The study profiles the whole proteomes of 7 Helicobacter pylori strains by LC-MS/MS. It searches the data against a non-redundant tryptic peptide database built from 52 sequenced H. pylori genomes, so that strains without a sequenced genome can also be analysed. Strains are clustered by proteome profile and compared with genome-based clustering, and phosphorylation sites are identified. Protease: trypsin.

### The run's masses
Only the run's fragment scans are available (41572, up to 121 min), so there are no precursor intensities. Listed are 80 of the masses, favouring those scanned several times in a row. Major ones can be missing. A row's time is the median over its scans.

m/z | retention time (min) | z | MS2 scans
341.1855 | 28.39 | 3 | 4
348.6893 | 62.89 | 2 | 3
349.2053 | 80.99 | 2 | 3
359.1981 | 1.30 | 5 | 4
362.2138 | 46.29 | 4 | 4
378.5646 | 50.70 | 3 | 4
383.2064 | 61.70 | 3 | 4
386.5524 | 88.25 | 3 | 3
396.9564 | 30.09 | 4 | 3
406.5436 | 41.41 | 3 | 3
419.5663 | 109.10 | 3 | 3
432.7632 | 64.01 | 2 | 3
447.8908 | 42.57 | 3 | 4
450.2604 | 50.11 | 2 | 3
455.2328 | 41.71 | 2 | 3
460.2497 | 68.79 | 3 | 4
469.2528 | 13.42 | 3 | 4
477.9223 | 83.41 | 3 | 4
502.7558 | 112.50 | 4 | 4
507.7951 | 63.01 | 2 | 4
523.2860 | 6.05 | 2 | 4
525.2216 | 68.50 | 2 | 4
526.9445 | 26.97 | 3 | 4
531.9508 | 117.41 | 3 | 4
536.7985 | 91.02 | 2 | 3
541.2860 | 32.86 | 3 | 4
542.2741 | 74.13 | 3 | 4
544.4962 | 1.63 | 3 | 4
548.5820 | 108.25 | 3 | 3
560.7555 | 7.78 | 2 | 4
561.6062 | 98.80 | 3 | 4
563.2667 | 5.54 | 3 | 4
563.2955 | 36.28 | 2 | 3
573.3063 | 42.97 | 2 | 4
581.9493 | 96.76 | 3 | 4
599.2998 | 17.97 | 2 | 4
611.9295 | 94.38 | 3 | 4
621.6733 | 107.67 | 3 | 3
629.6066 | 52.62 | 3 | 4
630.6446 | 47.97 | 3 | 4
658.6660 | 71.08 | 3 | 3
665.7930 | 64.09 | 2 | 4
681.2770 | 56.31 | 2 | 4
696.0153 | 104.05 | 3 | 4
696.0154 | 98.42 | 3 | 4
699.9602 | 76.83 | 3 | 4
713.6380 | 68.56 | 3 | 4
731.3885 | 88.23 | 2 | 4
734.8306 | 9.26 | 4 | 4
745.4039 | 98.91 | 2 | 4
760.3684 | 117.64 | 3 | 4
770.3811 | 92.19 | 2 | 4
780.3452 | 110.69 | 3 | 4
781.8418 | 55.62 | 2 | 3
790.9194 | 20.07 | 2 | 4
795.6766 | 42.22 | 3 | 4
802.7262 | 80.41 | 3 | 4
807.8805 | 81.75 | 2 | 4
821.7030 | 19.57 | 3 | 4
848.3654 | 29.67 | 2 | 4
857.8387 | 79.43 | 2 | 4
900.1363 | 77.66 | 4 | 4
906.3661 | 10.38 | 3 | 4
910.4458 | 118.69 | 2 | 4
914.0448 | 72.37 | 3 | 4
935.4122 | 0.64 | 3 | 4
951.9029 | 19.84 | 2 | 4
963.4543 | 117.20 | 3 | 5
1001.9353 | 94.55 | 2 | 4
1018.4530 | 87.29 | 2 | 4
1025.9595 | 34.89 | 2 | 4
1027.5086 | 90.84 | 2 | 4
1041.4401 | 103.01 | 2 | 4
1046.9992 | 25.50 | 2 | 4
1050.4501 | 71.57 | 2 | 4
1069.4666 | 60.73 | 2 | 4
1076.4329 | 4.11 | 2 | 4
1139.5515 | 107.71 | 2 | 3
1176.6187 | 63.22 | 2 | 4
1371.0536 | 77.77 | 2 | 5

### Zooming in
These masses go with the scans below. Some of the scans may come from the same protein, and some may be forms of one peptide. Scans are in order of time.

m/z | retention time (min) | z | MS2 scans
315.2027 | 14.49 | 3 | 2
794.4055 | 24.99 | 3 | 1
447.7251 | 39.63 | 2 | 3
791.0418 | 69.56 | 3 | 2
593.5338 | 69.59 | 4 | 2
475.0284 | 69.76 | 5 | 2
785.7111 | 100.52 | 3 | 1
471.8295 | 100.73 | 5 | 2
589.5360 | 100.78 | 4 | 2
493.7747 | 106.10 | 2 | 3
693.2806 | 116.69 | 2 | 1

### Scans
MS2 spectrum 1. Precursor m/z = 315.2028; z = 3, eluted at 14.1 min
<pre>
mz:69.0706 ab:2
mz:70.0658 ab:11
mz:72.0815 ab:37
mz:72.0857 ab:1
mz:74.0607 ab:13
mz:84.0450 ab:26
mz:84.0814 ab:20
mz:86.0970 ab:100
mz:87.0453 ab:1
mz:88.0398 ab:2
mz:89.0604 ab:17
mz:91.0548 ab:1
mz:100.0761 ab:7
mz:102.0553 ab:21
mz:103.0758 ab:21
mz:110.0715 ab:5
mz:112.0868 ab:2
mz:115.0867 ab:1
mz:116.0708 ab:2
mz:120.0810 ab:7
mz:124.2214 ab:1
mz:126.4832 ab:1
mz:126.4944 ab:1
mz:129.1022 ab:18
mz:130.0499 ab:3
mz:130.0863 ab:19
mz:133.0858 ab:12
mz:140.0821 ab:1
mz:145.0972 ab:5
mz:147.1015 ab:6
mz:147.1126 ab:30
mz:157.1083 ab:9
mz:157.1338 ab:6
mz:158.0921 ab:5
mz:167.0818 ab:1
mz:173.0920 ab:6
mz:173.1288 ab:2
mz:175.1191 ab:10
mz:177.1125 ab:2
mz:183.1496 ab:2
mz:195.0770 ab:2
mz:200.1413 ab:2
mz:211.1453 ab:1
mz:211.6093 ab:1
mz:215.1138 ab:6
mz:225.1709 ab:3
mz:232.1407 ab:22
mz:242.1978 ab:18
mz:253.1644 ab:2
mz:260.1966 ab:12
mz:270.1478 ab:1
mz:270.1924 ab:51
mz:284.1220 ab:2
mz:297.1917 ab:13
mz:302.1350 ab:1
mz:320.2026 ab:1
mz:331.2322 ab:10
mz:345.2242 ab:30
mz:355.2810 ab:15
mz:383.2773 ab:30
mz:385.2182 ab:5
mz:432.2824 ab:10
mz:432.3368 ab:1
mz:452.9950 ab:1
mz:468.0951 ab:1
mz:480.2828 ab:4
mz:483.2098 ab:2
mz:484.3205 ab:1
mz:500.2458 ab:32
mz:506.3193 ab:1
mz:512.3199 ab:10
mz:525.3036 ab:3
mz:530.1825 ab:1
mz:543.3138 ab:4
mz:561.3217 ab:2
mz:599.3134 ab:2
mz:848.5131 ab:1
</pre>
Candidate peptides:
1. RLLETAIK, 99%
Fragment ions: 147.1126 y1 | 74.0607 y1^2+ | 260.1966 y2 | 331.2322 y3 | 432.2824 y4 | 561.3217 y5 | 270.1924 b2 | 383.2773 b3 | 512.3199 b4 | 129.1022 y1-18 | 130.0863 y1-17 | 543.3138 y5-18 | 253.1644 b2-17 | 242.1978 a2 | 355.2810 a3 | 484.3205 a4 | 145.0972 int(TA-28) | 173.0920 int(TA) | 284.1220 int(ETA-18) | 302.1350 int(ETA) | 84.0450 immonium E-18 | 84.0814 immonium K-17 | 86.0970 immonium L/I | 102.0553 immonium E | 112.0868 immonium R-17
Apparently also in the isolation window: RIDDVIGR/3 at m/z 315.18, with 175.1191 y1 | 232.1407 y2 | 345.2242 y3 | 385.2182 b3 | 500.2458 b4 | 599.3134 b5

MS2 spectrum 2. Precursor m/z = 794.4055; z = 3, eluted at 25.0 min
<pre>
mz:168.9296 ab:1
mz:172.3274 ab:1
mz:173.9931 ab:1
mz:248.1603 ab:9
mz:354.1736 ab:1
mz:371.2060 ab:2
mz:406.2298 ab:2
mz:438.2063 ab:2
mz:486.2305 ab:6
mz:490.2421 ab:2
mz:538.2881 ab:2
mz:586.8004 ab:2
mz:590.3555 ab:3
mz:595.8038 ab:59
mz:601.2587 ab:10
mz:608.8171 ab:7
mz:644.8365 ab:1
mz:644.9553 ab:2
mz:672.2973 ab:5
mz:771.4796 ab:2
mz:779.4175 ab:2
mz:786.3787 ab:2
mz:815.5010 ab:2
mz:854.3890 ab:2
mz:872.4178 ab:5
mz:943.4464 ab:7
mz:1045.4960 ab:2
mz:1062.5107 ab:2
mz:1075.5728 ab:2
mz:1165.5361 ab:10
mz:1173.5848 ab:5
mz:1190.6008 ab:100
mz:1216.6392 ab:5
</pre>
Candidate peptides: unidentified

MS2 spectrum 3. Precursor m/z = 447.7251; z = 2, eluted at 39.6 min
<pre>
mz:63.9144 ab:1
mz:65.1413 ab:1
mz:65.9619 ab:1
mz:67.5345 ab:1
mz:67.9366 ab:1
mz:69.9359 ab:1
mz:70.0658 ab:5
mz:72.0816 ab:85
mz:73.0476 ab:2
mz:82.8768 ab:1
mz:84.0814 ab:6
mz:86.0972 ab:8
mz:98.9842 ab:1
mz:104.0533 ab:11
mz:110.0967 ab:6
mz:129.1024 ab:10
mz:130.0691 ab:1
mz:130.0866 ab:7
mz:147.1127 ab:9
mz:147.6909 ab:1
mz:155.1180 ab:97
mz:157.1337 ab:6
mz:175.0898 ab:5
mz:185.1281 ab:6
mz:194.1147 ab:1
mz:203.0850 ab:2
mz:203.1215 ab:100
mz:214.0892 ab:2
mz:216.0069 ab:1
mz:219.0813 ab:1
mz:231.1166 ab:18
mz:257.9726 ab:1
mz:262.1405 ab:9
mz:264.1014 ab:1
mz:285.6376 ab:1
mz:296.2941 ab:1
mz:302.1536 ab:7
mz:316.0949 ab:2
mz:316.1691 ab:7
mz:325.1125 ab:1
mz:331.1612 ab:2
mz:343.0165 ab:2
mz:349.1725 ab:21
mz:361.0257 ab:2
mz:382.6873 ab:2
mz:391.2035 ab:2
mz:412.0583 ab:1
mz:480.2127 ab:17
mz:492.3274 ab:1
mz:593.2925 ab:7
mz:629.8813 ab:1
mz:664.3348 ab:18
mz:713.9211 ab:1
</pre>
Candidate peptides:
1. VMALMSDK, 99%
Fragment ions: 147.1127 y1 | 262.1405 y2 | 349.1725 y3 | 480.2127 y4 | 593.2925 y5 | 664.3348 y6 | 231.1166 b2 | 302.1536 b3 | 129.1024 y1-18 | 130.0866 y1-17 | 331.1612 y3-18 | 203.1215 a2 | 157.1337 int(AL-28) | 175.0898 int(MA-28) | 185.1281 int(AL) | 203.0850 int(MA) | 219.0813 int(MS) | 316.1691 int(MAL) | 72.0816 immonium V | 84.0814 immonium K-17 | 86.0972 immonium L/I | 104.0533 immonium M

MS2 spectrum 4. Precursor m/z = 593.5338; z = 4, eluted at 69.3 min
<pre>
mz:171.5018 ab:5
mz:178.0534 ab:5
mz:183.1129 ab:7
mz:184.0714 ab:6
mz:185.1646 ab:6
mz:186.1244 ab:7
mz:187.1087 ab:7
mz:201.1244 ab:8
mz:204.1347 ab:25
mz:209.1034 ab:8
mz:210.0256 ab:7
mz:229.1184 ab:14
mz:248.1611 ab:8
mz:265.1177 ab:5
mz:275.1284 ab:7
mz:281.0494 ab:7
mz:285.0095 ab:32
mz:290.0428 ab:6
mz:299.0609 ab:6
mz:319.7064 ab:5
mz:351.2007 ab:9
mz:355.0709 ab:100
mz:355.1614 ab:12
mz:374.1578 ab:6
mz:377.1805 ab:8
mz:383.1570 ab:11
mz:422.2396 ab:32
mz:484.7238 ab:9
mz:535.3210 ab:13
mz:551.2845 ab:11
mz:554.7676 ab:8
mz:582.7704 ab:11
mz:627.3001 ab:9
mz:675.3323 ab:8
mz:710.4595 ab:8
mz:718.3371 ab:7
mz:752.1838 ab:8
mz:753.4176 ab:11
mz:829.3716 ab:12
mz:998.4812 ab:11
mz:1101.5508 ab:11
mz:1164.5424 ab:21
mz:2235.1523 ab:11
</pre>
Candidate peptides:
1. LDSHAHANYVVPTHYDSM[+15.9949]IGK, 90%
Fragment ions: 204.1347 y2 | 551.2845 y5 | 829.3716 y7 | 1164.5424 y10 | 582.7704 y10^2+ | 229.1184 b2 | 554.7676 b10^2+ | 186.1244 y2-18 | 187.1087 y2-17 | 201.1244 a2 | 377.1805 int(NYV)

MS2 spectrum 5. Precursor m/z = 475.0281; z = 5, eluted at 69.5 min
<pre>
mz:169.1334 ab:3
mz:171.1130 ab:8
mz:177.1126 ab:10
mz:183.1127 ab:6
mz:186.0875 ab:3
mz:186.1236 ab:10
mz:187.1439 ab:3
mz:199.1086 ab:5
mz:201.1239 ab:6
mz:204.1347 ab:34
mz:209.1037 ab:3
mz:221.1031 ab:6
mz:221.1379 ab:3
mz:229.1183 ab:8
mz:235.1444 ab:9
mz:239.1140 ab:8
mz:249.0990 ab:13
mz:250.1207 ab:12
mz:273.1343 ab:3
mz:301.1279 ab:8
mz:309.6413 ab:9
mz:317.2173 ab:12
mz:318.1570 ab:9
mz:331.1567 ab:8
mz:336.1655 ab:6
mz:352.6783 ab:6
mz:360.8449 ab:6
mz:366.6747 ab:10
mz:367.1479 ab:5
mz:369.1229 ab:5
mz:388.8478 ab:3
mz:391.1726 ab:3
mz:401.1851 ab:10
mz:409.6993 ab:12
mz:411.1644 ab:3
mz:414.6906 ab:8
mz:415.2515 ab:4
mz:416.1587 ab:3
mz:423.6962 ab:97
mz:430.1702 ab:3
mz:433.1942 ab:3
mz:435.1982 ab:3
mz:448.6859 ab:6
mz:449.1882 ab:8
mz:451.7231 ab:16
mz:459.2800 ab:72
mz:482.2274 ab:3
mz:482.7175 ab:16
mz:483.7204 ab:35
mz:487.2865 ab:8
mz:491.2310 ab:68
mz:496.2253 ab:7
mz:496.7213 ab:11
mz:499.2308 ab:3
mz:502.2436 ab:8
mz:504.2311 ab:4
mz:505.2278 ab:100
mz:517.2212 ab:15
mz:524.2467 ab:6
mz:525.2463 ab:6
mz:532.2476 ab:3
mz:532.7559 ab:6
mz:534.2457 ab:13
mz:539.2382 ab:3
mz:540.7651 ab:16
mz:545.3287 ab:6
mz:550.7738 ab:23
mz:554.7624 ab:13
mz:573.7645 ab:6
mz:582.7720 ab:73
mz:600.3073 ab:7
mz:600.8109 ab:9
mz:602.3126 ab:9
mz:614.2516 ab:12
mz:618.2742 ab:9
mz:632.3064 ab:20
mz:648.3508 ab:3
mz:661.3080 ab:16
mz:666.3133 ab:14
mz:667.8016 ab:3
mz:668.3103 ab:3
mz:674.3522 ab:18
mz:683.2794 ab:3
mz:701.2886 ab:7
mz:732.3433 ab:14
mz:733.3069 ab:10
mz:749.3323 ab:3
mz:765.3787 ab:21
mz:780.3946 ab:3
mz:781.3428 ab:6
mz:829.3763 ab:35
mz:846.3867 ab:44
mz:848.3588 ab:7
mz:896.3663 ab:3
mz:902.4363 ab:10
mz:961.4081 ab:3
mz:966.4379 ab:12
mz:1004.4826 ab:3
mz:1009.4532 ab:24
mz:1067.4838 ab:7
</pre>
The same neutral mass as scan 4, in a different charge state and at about the same time. The peaks in common include that scan's b2, b10^2+, y2, y7 and y10^2+.
Candidate peptides:
1. LDSHAHANYVVPTHYDSM[+15.9949]IGK, 99%
Fragment ions: 204.1347 y2 | 317.2173 y3 | 666.3133 y6 | 829.3763 y7 | 966.4379 y8 | 483.7204 y8^2+ | 1067.4838 y9 | 534.2457 y9^2+ | 582.7720 y10^2+ | 388.8478 y10^3+ | 632.3064 y11^2+ | 229.1183 b2 | 524.2467 b5 | 661.3080 b6 | 331.1567 b6^2+ | 732.3433 b7 | 366.6747 b7^2+ | 846.3867 b8 | 423.6962 b8^2+ | 1009.4532 b9 | 505.2278 b9^2+ | 554.7624 b10^2+ | 186.1236 y2-18 | 487.2865 y5-64 | 602.3126 y6-64 | 765.3787 y7-64 | 902.4363 y8-64 | 451.7231 y8-64^2+ | 502.2436 y9-64^2+ | 550.7738 y10-64^2+ | 573.7645 y10-18^2+ | 600.3073 y11-64^2+ | 435.1982 b4-18 | 414.6906 b8-18^2+ | 496.2253 b9-18^2+ | 201.1239 a2 | 171.1130 int(IG) | 186.0875 int(AN) | 199.1086 int(PT) | 209.1037 int(HA) | 221.1031 int(TH-18) | 239.1140 int(TH) | 273.1343 int(HY-28) | 301.1279 int(HY) | 318.1570 int(PTH-18) | 336.1655 int(PTH) | 411.1644 int(DSHA) | 416.1587 int(HYD) | 433.1942 int(SHAH) | 499.2308 int(PTHY) | 701.2886 int(PTHYDS) | 600.8109 y11-64^2+ iso1

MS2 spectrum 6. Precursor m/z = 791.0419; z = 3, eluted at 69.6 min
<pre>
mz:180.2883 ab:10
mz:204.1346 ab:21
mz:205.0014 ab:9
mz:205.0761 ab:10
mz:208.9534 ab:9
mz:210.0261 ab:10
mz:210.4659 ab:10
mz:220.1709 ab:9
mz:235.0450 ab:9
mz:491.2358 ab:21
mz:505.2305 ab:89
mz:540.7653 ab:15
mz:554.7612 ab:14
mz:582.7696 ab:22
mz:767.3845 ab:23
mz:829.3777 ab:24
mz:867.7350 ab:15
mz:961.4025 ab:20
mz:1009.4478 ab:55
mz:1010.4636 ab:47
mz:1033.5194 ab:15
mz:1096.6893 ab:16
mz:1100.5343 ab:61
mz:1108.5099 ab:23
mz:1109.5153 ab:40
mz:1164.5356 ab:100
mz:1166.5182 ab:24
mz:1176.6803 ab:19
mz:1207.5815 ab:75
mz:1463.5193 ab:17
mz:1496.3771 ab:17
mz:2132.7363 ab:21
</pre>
The same neutral mass as scan 5, in a different charge state and at about the same time. Shared peaks include scan 5's b9, b9^2+, b10^2+, y2, y7 and y10^2+.
Candidate peptides:
1. LDSHAHANYVVPTHYDSM[+15.9949]IGK, 90%
Fragment ions: 204.1346 y2 | 829.3777 y7 | 1164.5356 y10 | 582.7696 y10^2+ | 1009.4478 b9 | 505.2305 b9^2+ | 1108.5099 b10 | 554.7612 b10^2+ | 1207.5815 b11 | 1100.5343 y10-64

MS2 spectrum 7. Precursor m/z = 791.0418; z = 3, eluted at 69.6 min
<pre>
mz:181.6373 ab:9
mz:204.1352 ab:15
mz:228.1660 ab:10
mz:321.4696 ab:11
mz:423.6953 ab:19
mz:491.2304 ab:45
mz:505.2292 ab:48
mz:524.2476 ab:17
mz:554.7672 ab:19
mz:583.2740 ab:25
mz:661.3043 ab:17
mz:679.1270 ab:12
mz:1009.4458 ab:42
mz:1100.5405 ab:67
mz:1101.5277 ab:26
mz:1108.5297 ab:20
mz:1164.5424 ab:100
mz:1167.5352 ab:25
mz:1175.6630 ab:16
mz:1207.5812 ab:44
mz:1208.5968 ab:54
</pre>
The same precursor as scan 6 and at about the same time. The peaks in common include that scan's b9, b9^2+, b10, b10^2+, b11, y2 and y10.
Candidate peptides:
1. LDSHAHANYVVPTHYDSM[+15.9949]IGK, 90%
Fragment ions: 204.1352 y2 | 1164.5424 y10 | 524.2476 b5 | 661.3043 b6 | 423.6953 b8^2+ | 1009.4458 b9 | 505.2292 b9^2+ | 1108.5297 b10 | 554.7672 b10^2+ | 1207.5812 b11 | 1100.5405 y10-64

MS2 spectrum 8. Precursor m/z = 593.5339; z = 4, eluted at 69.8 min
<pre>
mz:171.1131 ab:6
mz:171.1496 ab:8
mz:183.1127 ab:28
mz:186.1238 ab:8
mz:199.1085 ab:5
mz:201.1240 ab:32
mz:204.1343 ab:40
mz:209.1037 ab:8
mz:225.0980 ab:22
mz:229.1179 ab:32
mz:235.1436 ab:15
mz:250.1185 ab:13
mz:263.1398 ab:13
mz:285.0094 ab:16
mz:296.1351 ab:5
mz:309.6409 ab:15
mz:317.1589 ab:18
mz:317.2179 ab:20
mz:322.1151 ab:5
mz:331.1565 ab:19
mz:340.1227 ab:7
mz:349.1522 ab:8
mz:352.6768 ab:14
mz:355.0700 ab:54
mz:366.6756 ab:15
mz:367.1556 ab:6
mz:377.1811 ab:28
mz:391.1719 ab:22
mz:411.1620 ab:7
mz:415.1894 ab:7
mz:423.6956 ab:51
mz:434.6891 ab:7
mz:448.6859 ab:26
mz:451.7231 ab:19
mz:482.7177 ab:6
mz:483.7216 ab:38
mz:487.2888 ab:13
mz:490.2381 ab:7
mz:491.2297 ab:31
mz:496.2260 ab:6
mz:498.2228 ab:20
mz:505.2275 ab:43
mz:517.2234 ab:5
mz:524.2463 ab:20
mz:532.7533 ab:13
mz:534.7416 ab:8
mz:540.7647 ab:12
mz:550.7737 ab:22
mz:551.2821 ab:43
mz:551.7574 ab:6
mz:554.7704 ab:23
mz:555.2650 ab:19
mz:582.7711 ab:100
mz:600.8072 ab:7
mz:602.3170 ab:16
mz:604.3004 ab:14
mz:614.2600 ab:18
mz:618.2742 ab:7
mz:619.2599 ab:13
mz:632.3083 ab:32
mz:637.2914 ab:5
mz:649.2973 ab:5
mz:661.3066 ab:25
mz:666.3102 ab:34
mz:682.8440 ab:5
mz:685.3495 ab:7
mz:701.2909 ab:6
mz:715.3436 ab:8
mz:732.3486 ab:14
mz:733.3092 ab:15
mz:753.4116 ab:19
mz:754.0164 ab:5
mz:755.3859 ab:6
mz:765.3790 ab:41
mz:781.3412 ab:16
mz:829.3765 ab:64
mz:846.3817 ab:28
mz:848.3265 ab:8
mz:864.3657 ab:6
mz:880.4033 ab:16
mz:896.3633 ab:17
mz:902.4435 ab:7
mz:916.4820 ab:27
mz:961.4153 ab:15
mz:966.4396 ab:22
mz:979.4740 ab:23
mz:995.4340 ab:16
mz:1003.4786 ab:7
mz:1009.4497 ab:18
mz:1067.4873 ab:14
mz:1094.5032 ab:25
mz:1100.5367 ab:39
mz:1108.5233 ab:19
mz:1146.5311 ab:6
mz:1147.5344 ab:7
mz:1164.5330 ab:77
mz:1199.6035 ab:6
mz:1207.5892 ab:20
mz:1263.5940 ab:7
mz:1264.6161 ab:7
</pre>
Same precursor as scan 4. Shared peaks include that scan's b2, b10^2+, y2, y5, y7, y10 and y10^2+.
Candidate peptides:
1. LDSHAHANYVVPTHYDSM[+15.9949]IGK, 99%
Fragment ions: 204.1343 y2 | 317.2179 y3 | 551.2821 y5 | 666.3102 y6 | 829.3765 y7 | 415.1894 y7^2+ | 966.4396 y8 | 483.7216 y8^2+ | 1067.4873 y9 | 1164.5330 y10 | 582.7711 y10^2+ | 1263.5940 y11 | 632.3083 y11^2+ | 229.1179 b2 | 524.2463 b5 | 661.3066 b6 | 331.1565 b6^2+ | 732.3486 b7 | 366.6756 b7^2+ | 846.3817 b8 | 423.6956 b8^2+ | 1009.4497 b9 | 505.2275 b9^2+ | 1108.5233 b10 | 554.7704 b10^2+ | 1207.5892 b11 | 604.3004 b11^2+ | 186.1238 y2-18 | 487.2888 y5-64 | 602.3170 y6-64 | 649.2973 y6-17 | 765.3790 y7-64 | 902.4435 y8-64 | 451.7231 y8-64^2+ | 1003.4786 y9-64 | 1100.5367 y10-64 | 1146.5311 y10-18 | 550.7737 y10-64^2+ | 1199.6035 y11-64 | 496.2260 b9-18^2+ | 201.1240 a2 | 171.1131 int(IG) | 199.1085 int(PT) | 209.1037 int(HA) | 225.0980 int(SH) | 235.1436 int(YV-28) | 263.1398 int(YV) | 296.1351 int(SHA) | 322.1151 int(DSH-18) | 340.1227 int(DSH) | 349.1522 int(ANY) | 377.1811 int(NYV) | 411.1620 int(DSHA) | 614.2600 int(PTHYD) | 701.2909 int(PTHYDS) | 1147.5344 y10-18 iso1

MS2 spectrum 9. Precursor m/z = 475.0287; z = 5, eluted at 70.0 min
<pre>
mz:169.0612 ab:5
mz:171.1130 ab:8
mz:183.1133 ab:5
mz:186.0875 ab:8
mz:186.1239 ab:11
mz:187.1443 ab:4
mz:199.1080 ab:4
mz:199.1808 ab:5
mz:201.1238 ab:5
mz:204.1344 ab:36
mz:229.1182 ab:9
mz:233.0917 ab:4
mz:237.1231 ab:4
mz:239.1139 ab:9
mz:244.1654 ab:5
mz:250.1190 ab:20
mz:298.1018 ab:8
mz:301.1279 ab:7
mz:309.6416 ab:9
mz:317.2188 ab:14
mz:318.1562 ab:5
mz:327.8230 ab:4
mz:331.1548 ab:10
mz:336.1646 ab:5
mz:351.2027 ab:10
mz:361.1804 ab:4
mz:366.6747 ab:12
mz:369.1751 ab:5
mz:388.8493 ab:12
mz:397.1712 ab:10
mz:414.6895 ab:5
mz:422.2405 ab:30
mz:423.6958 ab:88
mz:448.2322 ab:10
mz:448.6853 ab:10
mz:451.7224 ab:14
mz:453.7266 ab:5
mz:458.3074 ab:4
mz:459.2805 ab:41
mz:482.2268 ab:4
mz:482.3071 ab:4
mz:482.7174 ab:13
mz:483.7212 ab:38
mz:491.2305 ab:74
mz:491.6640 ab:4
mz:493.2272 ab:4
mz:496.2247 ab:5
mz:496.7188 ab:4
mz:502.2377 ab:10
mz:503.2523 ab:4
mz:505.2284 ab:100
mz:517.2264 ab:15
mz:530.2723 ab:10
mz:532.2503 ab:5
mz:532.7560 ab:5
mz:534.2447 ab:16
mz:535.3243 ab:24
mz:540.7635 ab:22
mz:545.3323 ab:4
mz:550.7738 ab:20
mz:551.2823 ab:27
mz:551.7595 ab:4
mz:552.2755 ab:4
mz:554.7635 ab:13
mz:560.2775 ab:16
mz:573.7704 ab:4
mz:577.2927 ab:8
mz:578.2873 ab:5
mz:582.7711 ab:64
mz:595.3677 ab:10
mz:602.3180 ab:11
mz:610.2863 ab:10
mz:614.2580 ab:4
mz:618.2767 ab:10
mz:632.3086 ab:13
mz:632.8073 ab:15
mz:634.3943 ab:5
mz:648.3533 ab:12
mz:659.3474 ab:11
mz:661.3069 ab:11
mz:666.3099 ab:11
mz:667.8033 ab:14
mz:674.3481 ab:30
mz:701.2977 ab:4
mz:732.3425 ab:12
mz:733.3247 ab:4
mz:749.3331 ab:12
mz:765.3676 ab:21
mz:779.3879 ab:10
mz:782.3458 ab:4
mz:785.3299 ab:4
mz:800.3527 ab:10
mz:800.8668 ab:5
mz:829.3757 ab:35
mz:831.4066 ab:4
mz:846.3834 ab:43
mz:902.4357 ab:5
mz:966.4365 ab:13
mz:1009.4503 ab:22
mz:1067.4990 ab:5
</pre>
Same neutral mass as scan 8, in a different charge state and at about the same time. Recurring here: that scan's y3, y5, y6, y7, y8, y8^2+, y10^2+ and y11^2+.
Candidate peptides:
1. LDSHAHANYVVPTHYDSM[+15.9949]IGK, 99%
Fragment ions: 204.1344 y2 | 317.2188 y3 | 551.2823 y5 | 666.3099 y6 | 829.3757 y7 | 966.4365 y8 | 483.7212 y8^2+ | 534.2447 y9^2+ | 582.7711 y10^2+ | 388.8493 y10^3+ | 632.3086 y11^2+ | 229.1182 b2 | 661.3069 b6 | 331.1548 b6^2+ | 732.3425 b7 | 366.6747 b7^2+ | 846.3834 b8 | 423.6958 b8^2+ | 1009.4503 b9 | 505.2284 b9^2+ | 554.7635 b10^2+ | 186.1239 y2-18 | 602.3180 y6-64 | 902.4357 y8-64 | 451.7224 y8-64^2+ | 550.7738 y10-64^2+ | 573.7704 y10-18^2+ | 414.6895 b8-18^2+ | 496.2247 b9-18^2+ | 496.7188 b9-17^2+ | 201.1238 a2 | 171.1130 int(IG) | 186.0875 int(AN) | 199.1080 int(PT) | 239.1139 int(TH) | 301.1279 int(HY) | 318.1562 int(PTH-18) | 336.1646 int(PTH) | 614.2580 int(PTHYD) | 632.8073 y11^2+ iso1

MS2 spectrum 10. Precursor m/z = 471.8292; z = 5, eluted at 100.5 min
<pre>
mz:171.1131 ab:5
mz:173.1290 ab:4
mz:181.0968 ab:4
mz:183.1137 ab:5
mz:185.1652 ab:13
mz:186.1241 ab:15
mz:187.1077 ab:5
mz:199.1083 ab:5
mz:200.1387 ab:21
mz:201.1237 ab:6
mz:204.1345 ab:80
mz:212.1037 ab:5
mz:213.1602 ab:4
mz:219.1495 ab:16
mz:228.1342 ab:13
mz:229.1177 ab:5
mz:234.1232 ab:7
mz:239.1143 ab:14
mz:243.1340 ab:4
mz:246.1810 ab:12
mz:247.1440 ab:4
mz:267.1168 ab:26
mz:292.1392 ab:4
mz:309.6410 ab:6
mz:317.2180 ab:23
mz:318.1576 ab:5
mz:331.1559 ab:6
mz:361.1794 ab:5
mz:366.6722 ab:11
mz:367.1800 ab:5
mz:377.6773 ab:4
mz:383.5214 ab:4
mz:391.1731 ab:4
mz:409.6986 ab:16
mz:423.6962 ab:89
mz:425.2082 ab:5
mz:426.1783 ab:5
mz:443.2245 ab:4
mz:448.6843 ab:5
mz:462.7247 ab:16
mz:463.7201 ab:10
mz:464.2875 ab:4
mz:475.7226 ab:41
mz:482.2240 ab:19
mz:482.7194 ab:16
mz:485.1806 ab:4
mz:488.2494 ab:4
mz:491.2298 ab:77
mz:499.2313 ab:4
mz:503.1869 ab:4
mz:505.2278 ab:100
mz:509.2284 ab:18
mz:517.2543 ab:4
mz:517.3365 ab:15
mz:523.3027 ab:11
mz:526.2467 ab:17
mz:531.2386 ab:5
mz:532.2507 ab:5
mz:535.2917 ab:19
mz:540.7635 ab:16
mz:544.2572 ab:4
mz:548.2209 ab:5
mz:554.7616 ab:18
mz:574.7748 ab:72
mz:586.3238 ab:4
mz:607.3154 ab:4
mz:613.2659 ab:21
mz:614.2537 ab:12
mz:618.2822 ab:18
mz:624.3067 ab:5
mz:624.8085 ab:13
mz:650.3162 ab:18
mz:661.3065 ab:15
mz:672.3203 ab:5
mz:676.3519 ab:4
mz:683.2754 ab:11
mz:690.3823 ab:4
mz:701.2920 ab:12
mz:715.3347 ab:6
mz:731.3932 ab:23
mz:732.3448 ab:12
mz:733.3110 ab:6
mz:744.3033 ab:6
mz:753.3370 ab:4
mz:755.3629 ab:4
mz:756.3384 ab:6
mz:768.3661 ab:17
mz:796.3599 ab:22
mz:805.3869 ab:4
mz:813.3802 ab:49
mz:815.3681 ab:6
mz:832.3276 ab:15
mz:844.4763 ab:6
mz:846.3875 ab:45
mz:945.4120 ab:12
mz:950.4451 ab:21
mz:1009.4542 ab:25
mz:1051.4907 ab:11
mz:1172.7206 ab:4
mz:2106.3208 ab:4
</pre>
Relative to scan 7, the neutral mass is about 15.99 Da lighter. The peaks in common include that scan's b6, b8^2+, b9, b9^2+, b10^2+ and y2.
Candidate peptides:
1. LDSHAHANYVVPTHYDSMIGK, 99%
Fragment ions: 204.1345 y2 | 317.2180 y3 | 535.2917 y5 | 650.3162 y6 | 813.3802 y7 | 950.4451 y8 | 475.7226 y8^2+ | 1051.4907 y9 | 526.2467 y9^2+ | 574.7748 y10^2+ | 383.5214 y10^3+ | 624.3067 y11^2+ | 229.1177 b2 | 661.3065 b6 | 331.1559 b6^2+ | 732.3448 b7 | 366.6722 b7^2+ | 846.3875 b8 | 423.6962 b8^2+ | 1009.4542 b9 | 505.2278 b9^2+ | 554.7616 b10^2+ | 186.1241 y2-18 | 187.1077 y2-17 | 796.3599 y7-17 | 201.1237 a2 | 171.1131 int(IG) | 181.0968 int(PT-18) | 199.1083 int(PT) | 239.1143 int(TH) | 499.2313 int(PTHY) | 503.1869 int(HYDS) | 614.2537 int(PTHYD) | 701.2920 int(PTHYDS)

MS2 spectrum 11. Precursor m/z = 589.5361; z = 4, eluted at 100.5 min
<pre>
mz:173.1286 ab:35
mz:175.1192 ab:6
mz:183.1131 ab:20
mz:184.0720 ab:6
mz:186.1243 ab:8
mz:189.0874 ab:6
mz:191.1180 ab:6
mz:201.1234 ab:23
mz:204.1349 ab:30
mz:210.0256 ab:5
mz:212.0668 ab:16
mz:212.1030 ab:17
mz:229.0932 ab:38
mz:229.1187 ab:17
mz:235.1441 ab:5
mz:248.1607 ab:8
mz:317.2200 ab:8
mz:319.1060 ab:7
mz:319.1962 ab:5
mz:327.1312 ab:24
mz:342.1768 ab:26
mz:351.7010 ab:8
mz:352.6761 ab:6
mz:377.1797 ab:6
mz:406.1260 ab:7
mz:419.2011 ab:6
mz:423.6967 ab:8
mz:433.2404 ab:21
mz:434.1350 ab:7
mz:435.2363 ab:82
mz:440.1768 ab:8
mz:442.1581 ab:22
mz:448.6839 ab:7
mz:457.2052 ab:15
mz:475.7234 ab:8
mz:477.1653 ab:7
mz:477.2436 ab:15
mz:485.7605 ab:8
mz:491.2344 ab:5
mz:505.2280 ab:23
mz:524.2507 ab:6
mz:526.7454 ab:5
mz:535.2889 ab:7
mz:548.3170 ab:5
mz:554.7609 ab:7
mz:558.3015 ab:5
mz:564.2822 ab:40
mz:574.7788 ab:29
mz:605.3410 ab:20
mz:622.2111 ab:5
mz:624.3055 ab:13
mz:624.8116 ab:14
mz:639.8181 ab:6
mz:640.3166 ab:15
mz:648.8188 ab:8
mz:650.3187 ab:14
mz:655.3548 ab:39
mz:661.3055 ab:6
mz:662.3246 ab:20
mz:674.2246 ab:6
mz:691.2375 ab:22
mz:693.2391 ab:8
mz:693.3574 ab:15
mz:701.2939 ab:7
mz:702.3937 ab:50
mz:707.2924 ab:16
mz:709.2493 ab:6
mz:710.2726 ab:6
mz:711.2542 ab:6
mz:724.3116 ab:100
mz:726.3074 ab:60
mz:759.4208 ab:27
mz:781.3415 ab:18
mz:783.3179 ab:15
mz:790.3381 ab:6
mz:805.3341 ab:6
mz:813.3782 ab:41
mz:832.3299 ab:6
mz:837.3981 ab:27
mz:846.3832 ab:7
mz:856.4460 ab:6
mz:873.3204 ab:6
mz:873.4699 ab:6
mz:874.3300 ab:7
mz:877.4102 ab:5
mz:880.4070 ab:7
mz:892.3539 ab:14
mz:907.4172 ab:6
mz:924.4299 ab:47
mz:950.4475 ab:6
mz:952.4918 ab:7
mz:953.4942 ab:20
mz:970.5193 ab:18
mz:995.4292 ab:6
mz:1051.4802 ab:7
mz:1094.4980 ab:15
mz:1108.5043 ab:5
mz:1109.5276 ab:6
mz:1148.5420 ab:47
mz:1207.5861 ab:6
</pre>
Same neutral mass as scan 10, in a different charge state and at about the same time. Recurring here: that scan's y5, y6, y7, y8, y8^2+, y9, y10^2+ and y11^2+.
Candidate peptides:
1. LDSHAHANYVVPTHYDSMIGK, 99%
Fragment ions: 204.1349 y2 | 317.2200 y3 | 535.2889 y5 | 650.3187 y6 | 813.3782 y7 | 950.4475 y8 | 475.7234 y8^2+ | 1051.4802 y9 | 1148.5420 y10 | 574.7788 y10^2+ | 624.3055 y11^2+ | 229.1187 b2 | 524.2507 b5 | 661.3055 b6 | 846.3832 b8 | 423.6967 b8^2+ | 505.2280 b9^2+ | 1108.5043 b10 | 554.7609 b10^2+ | 1207.5861 b11 | 186.1243 y2-18 | 201.1234 a2 | 377.1797 int(NYV) | 435.2363 int(VPTH) | 701.2939 int(PTHYDS) | 624.8116 y11^2+ iso1

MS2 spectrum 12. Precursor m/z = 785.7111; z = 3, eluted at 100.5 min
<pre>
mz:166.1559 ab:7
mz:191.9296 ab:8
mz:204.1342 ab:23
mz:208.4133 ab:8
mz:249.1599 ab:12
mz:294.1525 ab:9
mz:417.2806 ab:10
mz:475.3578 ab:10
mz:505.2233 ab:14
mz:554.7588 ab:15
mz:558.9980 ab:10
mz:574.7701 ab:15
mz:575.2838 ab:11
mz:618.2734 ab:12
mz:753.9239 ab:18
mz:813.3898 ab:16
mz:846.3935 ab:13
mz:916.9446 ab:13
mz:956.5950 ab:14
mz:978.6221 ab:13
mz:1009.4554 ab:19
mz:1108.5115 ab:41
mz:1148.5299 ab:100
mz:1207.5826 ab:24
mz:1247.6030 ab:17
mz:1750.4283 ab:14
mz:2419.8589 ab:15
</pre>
Same neutral mass as scan 10, at another charge and at about the same time. The peaks in common include scan 10's b8, b9, b9^2+, b10^2+, y2, y7 and y10^2+.
Candidate peptides:
1. LDSHAHANYVVPTHYDSMIGK, 90%
Fragment ions: 204.1342 y2 | 813.3898 y7 | 1148.5299 y10 | 574.7701 y10^2+ | 1247.6030 y11 | 846.3935 b8 | 1009.4554 b9 | 505.2233 b9^2+ | 1108.5115 b10 | 554.7588 b10^2+ | 1207.5826 b11

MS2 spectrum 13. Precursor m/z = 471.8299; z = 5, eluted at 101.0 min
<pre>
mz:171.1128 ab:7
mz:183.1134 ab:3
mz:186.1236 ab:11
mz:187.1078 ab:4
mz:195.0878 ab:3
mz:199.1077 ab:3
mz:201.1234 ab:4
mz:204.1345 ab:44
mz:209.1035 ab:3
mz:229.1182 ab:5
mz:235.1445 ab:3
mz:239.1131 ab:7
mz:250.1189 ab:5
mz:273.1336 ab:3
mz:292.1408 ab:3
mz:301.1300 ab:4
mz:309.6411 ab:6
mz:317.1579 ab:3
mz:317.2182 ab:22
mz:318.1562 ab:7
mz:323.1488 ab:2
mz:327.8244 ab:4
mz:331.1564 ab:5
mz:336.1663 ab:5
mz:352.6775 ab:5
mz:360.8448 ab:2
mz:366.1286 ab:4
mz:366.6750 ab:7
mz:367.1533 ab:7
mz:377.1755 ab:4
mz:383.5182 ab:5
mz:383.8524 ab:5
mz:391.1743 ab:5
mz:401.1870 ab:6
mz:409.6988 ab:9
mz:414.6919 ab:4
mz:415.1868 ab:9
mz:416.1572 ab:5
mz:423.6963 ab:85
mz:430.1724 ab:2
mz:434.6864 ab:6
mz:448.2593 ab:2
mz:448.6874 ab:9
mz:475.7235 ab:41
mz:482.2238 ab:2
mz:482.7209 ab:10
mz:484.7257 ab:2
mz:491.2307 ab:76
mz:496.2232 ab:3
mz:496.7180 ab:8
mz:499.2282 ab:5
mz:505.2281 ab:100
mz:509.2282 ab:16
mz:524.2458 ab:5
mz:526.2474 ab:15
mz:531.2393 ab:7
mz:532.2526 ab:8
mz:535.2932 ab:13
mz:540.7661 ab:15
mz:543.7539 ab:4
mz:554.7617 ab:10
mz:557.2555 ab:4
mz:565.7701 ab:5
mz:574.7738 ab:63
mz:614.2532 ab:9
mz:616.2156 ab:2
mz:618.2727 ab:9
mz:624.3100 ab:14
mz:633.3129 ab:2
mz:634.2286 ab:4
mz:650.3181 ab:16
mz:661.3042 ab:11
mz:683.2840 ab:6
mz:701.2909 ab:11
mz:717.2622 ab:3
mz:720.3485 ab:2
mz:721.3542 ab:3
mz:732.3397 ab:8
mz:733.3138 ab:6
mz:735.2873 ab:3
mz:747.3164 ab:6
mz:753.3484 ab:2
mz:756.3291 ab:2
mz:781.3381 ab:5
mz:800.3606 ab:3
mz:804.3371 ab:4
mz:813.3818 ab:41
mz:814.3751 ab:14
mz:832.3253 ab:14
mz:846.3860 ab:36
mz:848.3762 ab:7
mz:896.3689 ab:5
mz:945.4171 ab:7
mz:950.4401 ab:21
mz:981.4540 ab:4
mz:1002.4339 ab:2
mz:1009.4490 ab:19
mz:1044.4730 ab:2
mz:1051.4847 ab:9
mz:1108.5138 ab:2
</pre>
Same neutral mass as scan 12, at another charge and at about the same time. Shared peaks include that scan's b8, b9, b9^2+, b10, b10^2+, y2, y7 and y10^2+.
Candidate peptides:
1. LDSHAHANYVVPTHYDSMIGK, 99%
Fragment ions: 204.1345 y2 | 317.2182 y3 | 448.2593 y4 | 535.2932 y5 | 650.3181 y6 | 813.3818 y7 | 950.4401 y8 | 475.7235 y8^2+ | 1051.4847 y9 | 526.2474 y9^2+ | 574.7738 y10^2+ | 383.5182 y10^3+ | 624.3100 y11^2+ | 229.1182 b2 | 524.2458 b5 | 661.3042 b6 | 331.1564 b6^2+ | 732.3397 b7 | 366.6750 b7^2+ | 846.3860 b8 | 423.6963 b8^2+ | 1009.4490 b9 | 505.2281 b9^2+ | 1108.5138 b10 | 554.7617 b10^2+ | 186.1236 y2-18 | 187.1078 y2-17 | 565.7701 y10-18^2+ | 414.6919 b8-18^2+ | 415.1868 b8-17^2+ | 496.2232 b9-18^2+ | 496.7180 b9-17^2+ | 201.1234 a2 | 633.3129 a6 | 981.4540 a9 | 171.1128 int(IG) | 199.1077 int(PT) | 209.1035 int(HA) | 239.1131 int(TH) | 273.1336 int(HY-28) | 301.1300 int(HY) | 318.1562 int(PTH-18) | 323.1488 int(HAN) | 336.1663 int(PTH) | 366.1286 int(YDS) | 416.1572 int(HYD) | 499.2282 int(PTHY) | 614.2532 int(PTHYD) | 701.2909 int(PTHYDS) | 383.8524 y10^3+ iso1

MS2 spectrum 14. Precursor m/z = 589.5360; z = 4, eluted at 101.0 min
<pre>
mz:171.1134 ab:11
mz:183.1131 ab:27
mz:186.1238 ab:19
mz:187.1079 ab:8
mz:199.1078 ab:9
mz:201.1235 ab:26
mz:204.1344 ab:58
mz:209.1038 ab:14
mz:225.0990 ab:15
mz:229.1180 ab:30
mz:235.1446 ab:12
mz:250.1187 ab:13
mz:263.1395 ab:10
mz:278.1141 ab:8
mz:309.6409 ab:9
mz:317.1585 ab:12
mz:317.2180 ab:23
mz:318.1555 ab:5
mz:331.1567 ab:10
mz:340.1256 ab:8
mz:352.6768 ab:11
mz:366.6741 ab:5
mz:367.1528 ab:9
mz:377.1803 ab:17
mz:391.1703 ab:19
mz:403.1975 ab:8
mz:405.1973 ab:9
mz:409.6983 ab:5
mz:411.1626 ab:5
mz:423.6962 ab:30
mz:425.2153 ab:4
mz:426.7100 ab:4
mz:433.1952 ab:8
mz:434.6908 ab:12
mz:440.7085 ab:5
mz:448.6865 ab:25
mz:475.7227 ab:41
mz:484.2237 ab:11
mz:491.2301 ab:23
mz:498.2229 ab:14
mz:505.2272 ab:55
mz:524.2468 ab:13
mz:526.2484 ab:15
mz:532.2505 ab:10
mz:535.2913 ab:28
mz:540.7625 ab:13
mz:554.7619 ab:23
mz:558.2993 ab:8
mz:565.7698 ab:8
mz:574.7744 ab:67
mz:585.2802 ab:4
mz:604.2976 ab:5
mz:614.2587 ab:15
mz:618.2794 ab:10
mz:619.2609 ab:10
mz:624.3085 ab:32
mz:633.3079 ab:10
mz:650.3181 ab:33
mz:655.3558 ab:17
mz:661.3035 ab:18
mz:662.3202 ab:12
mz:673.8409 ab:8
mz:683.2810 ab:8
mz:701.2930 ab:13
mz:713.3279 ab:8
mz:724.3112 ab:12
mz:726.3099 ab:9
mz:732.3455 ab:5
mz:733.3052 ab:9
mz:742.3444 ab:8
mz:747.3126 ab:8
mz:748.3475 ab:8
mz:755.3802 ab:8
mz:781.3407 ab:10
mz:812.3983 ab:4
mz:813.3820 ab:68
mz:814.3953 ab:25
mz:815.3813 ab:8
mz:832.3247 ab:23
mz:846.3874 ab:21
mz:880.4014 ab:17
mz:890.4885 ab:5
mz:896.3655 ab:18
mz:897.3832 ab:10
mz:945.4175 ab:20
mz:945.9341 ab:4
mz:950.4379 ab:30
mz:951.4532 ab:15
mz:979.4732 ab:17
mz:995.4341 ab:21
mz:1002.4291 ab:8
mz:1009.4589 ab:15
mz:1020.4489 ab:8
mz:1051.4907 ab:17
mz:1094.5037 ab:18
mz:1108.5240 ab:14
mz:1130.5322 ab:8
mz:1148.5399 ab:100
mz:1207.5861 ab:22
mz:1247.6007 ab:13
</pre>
The same precursor as scan 11. Recurring here: that scan's y6, y7, y8, y8^2+, y9, y10, y10^2+ and y11^2+.
Candidate peptides:
1. LDSHAHANYVVPTHYDSMIGK, 99%
Fragment ions: 204.1344 y2 | 317.2180 y3 | 535.2913 y5 | 650.3181 y6 | 813.3820 y7 | 950.4379 y8 | 475.7227 y8^2+ | 1051.4907 y9 | 526.2484 y9^2+ | 1148.5399 y10 | 574.7744 y10^2+ | 1247.6007 y11 | 624.3085 y11^2+ | 673.8409 y12^2+ | 755.3802 y13^2+ | 812.3983 y14^2+ | 229.1180 b2 | 524.2468 b5 | 661.3035 b6 | 331.1567 b6^2+ | 732.3455 b7 | 366.6741 b7^2+ | 846.3874 b8 | 423.6962 b8^2+ | 1009.4589 b9 | 505.2272 b9^2+ | 1108.5240 b10 | 554.7619 b10^2+ | 1207.5861 b11 | 604.2976 b11^2+ | 403.1975 b11^3+ | 186.1238 y2-18 | 187.1079 y2-17 | 1130.5322 y10-18 | 565.7698 y10-18^2+ | 945.9341 b17-17^2+ | 201.1235 a2 | 633.3079 a6 | 585.2802 p-17^4+ | 171.1134 int(IG) | 199.1078 int(PT) | 209.1038 int(HA) | 225.0990 int(SH) | 235.1446 int(YV-28) | 250.1187 int(NY-28) | 263.1395 int(YV) | 278.1141 int(NY) | 340.1256 int(DSH) | 377.1803 int(NYV) | 411.1626 int(DSHA) | 433.1952 int(SHAH) | 614.2587 int(PTHYD) | 701.2930 int(PTHYDS)

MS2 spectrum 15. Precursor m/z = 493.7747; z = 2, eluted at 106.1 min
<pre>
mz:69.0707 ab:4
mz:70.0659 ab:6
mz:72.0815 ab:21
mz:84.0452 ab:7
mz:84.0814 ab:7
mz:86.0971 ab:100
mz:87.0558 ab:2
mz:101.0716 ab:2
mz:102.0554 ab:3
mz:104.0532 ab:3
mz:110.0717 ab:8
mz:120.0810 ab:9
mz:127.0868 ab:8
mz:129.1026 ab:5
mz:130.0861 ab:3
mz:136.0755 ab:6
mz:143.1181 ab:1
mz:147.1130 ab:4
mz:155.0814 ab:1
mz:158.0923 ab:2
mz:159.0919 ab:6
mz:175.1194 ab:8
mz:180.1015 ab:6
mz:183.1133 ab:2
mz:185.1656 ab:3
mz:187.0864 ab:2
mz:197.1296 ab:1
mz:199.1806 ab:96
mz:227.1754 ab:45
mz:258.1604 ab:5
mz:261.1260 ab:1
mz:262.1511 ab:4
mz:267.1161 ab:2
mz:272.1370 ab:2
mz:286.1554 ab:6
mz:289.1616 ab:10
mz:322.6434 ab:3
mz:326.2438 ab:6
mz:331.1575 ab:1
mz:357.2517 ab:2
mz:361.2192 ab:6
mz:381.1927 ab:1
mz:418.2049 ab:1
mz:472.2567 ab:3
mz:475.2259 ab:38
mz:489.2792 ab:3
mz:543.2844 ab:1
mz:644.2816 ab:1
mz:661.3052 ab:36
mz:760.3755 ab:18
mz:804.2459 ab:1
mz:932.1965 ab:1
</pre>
Candidate peptides:
1. LIVWGENR, 99%
Fragment ions: 175.1194 y1 | 289.1616 y2 | 418.2049 y3 | 475.2259 y4 | 661.3052 y5 | 331.1575 y5^2+ | 760.3755 y6 | 227.1754 b2 | 326.2438 b3 | 158.0923 y1-17 | 272.1370 y2-17 | 644.2816 y5-17 | 322.6434 y5-17^2+ | 199.1806 a2 | 258.1604 int(VW-28) | 286.1554 int(VW) | 72.0815 immonium V | 84.0452 immonium E-18 | 86.0971 immonium L/I | 87.0558 immonium N | 102.0554 immonium E | 159.0919 immonium W

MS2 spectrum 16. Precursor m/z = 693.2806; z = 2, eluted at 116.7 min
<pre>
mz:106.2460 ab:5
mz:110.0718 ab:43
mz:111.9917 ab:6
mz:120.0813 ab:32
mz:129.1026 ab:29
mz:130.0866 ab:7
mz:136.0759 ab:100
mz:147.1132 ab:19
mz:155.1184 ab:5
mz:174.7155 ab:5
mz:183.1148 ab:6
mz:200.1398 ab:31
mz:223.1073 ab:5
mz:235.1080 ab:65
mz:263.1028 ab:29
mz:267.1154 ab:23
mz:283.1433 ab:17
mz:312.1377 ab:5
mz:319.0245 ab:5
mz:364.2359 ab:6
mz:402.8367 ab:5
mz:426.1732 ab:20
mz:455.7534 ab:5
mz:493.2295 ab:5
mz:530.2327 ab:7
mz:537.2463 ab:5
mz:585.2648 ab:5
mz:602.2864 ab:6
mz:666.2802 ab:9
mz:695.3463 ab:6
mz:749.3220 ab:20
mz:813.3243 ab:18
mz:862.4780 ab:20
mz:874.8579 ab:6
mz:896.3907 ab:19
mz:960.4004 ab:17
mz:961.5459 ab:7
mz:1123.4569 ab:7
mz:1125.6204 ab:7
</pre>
Candidate peptides:
1. DFYFM[+15.9949]EM[+15.9949]NTR, 99%
Fragment ions: 537.2463 y4 | 813.3243 y6 | 960.4004 y7 | 1123.4569 y8 | 263.1028 b2 | 602.2864 y5-64 | 749.3220 y6-64 | 896.3907 y7-64 | 235.1080 a2 | 120.0813 immonium F | 136.0759 immonium Y

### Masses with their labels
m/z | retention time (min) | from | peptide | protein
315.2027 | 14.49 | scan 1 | RLLETAIK | accC
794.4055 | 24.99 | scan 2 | no label | -
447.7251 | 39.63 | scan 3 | VMALMSDK | accC
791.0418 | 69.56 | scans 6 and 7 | LDSHAHANYVVPTHYDSM[+15.9949]IGK | accC
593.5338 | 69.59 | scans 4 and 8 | LDSHAHANYVVPTHYDSM[+15.9949]IGK | accC
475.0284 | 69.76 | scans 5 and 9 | LDSHAHANYVVPTHYDSM[+15.9949]IGK | accC
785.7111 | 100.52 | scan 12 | LDSHAHANYVVPTHYDSMIGK | accC
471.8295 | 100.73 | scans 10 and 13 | LDSHAHANYVVPTHYDSMIGK | accC
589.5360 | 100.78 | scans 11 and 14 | LDSHAHANYVVPTHYDSMIGK | accC
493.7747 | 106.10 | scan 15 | LIVWGENR | accC
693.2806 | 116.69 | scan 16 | DFYFM[+15.9949]EM[+15.9949]NTR | accC

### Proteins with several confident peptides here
- Scans 1, 3, 4, 5, 6, 7, 8, 9, 10, 11, 12, 13, 14, 15 and 16: 5 peptides of Biotin carboxylase (accC, A0AAN1K069). These scans cover residues 123-130, 268-275, 298-307 and 381-409 of its 458 residues.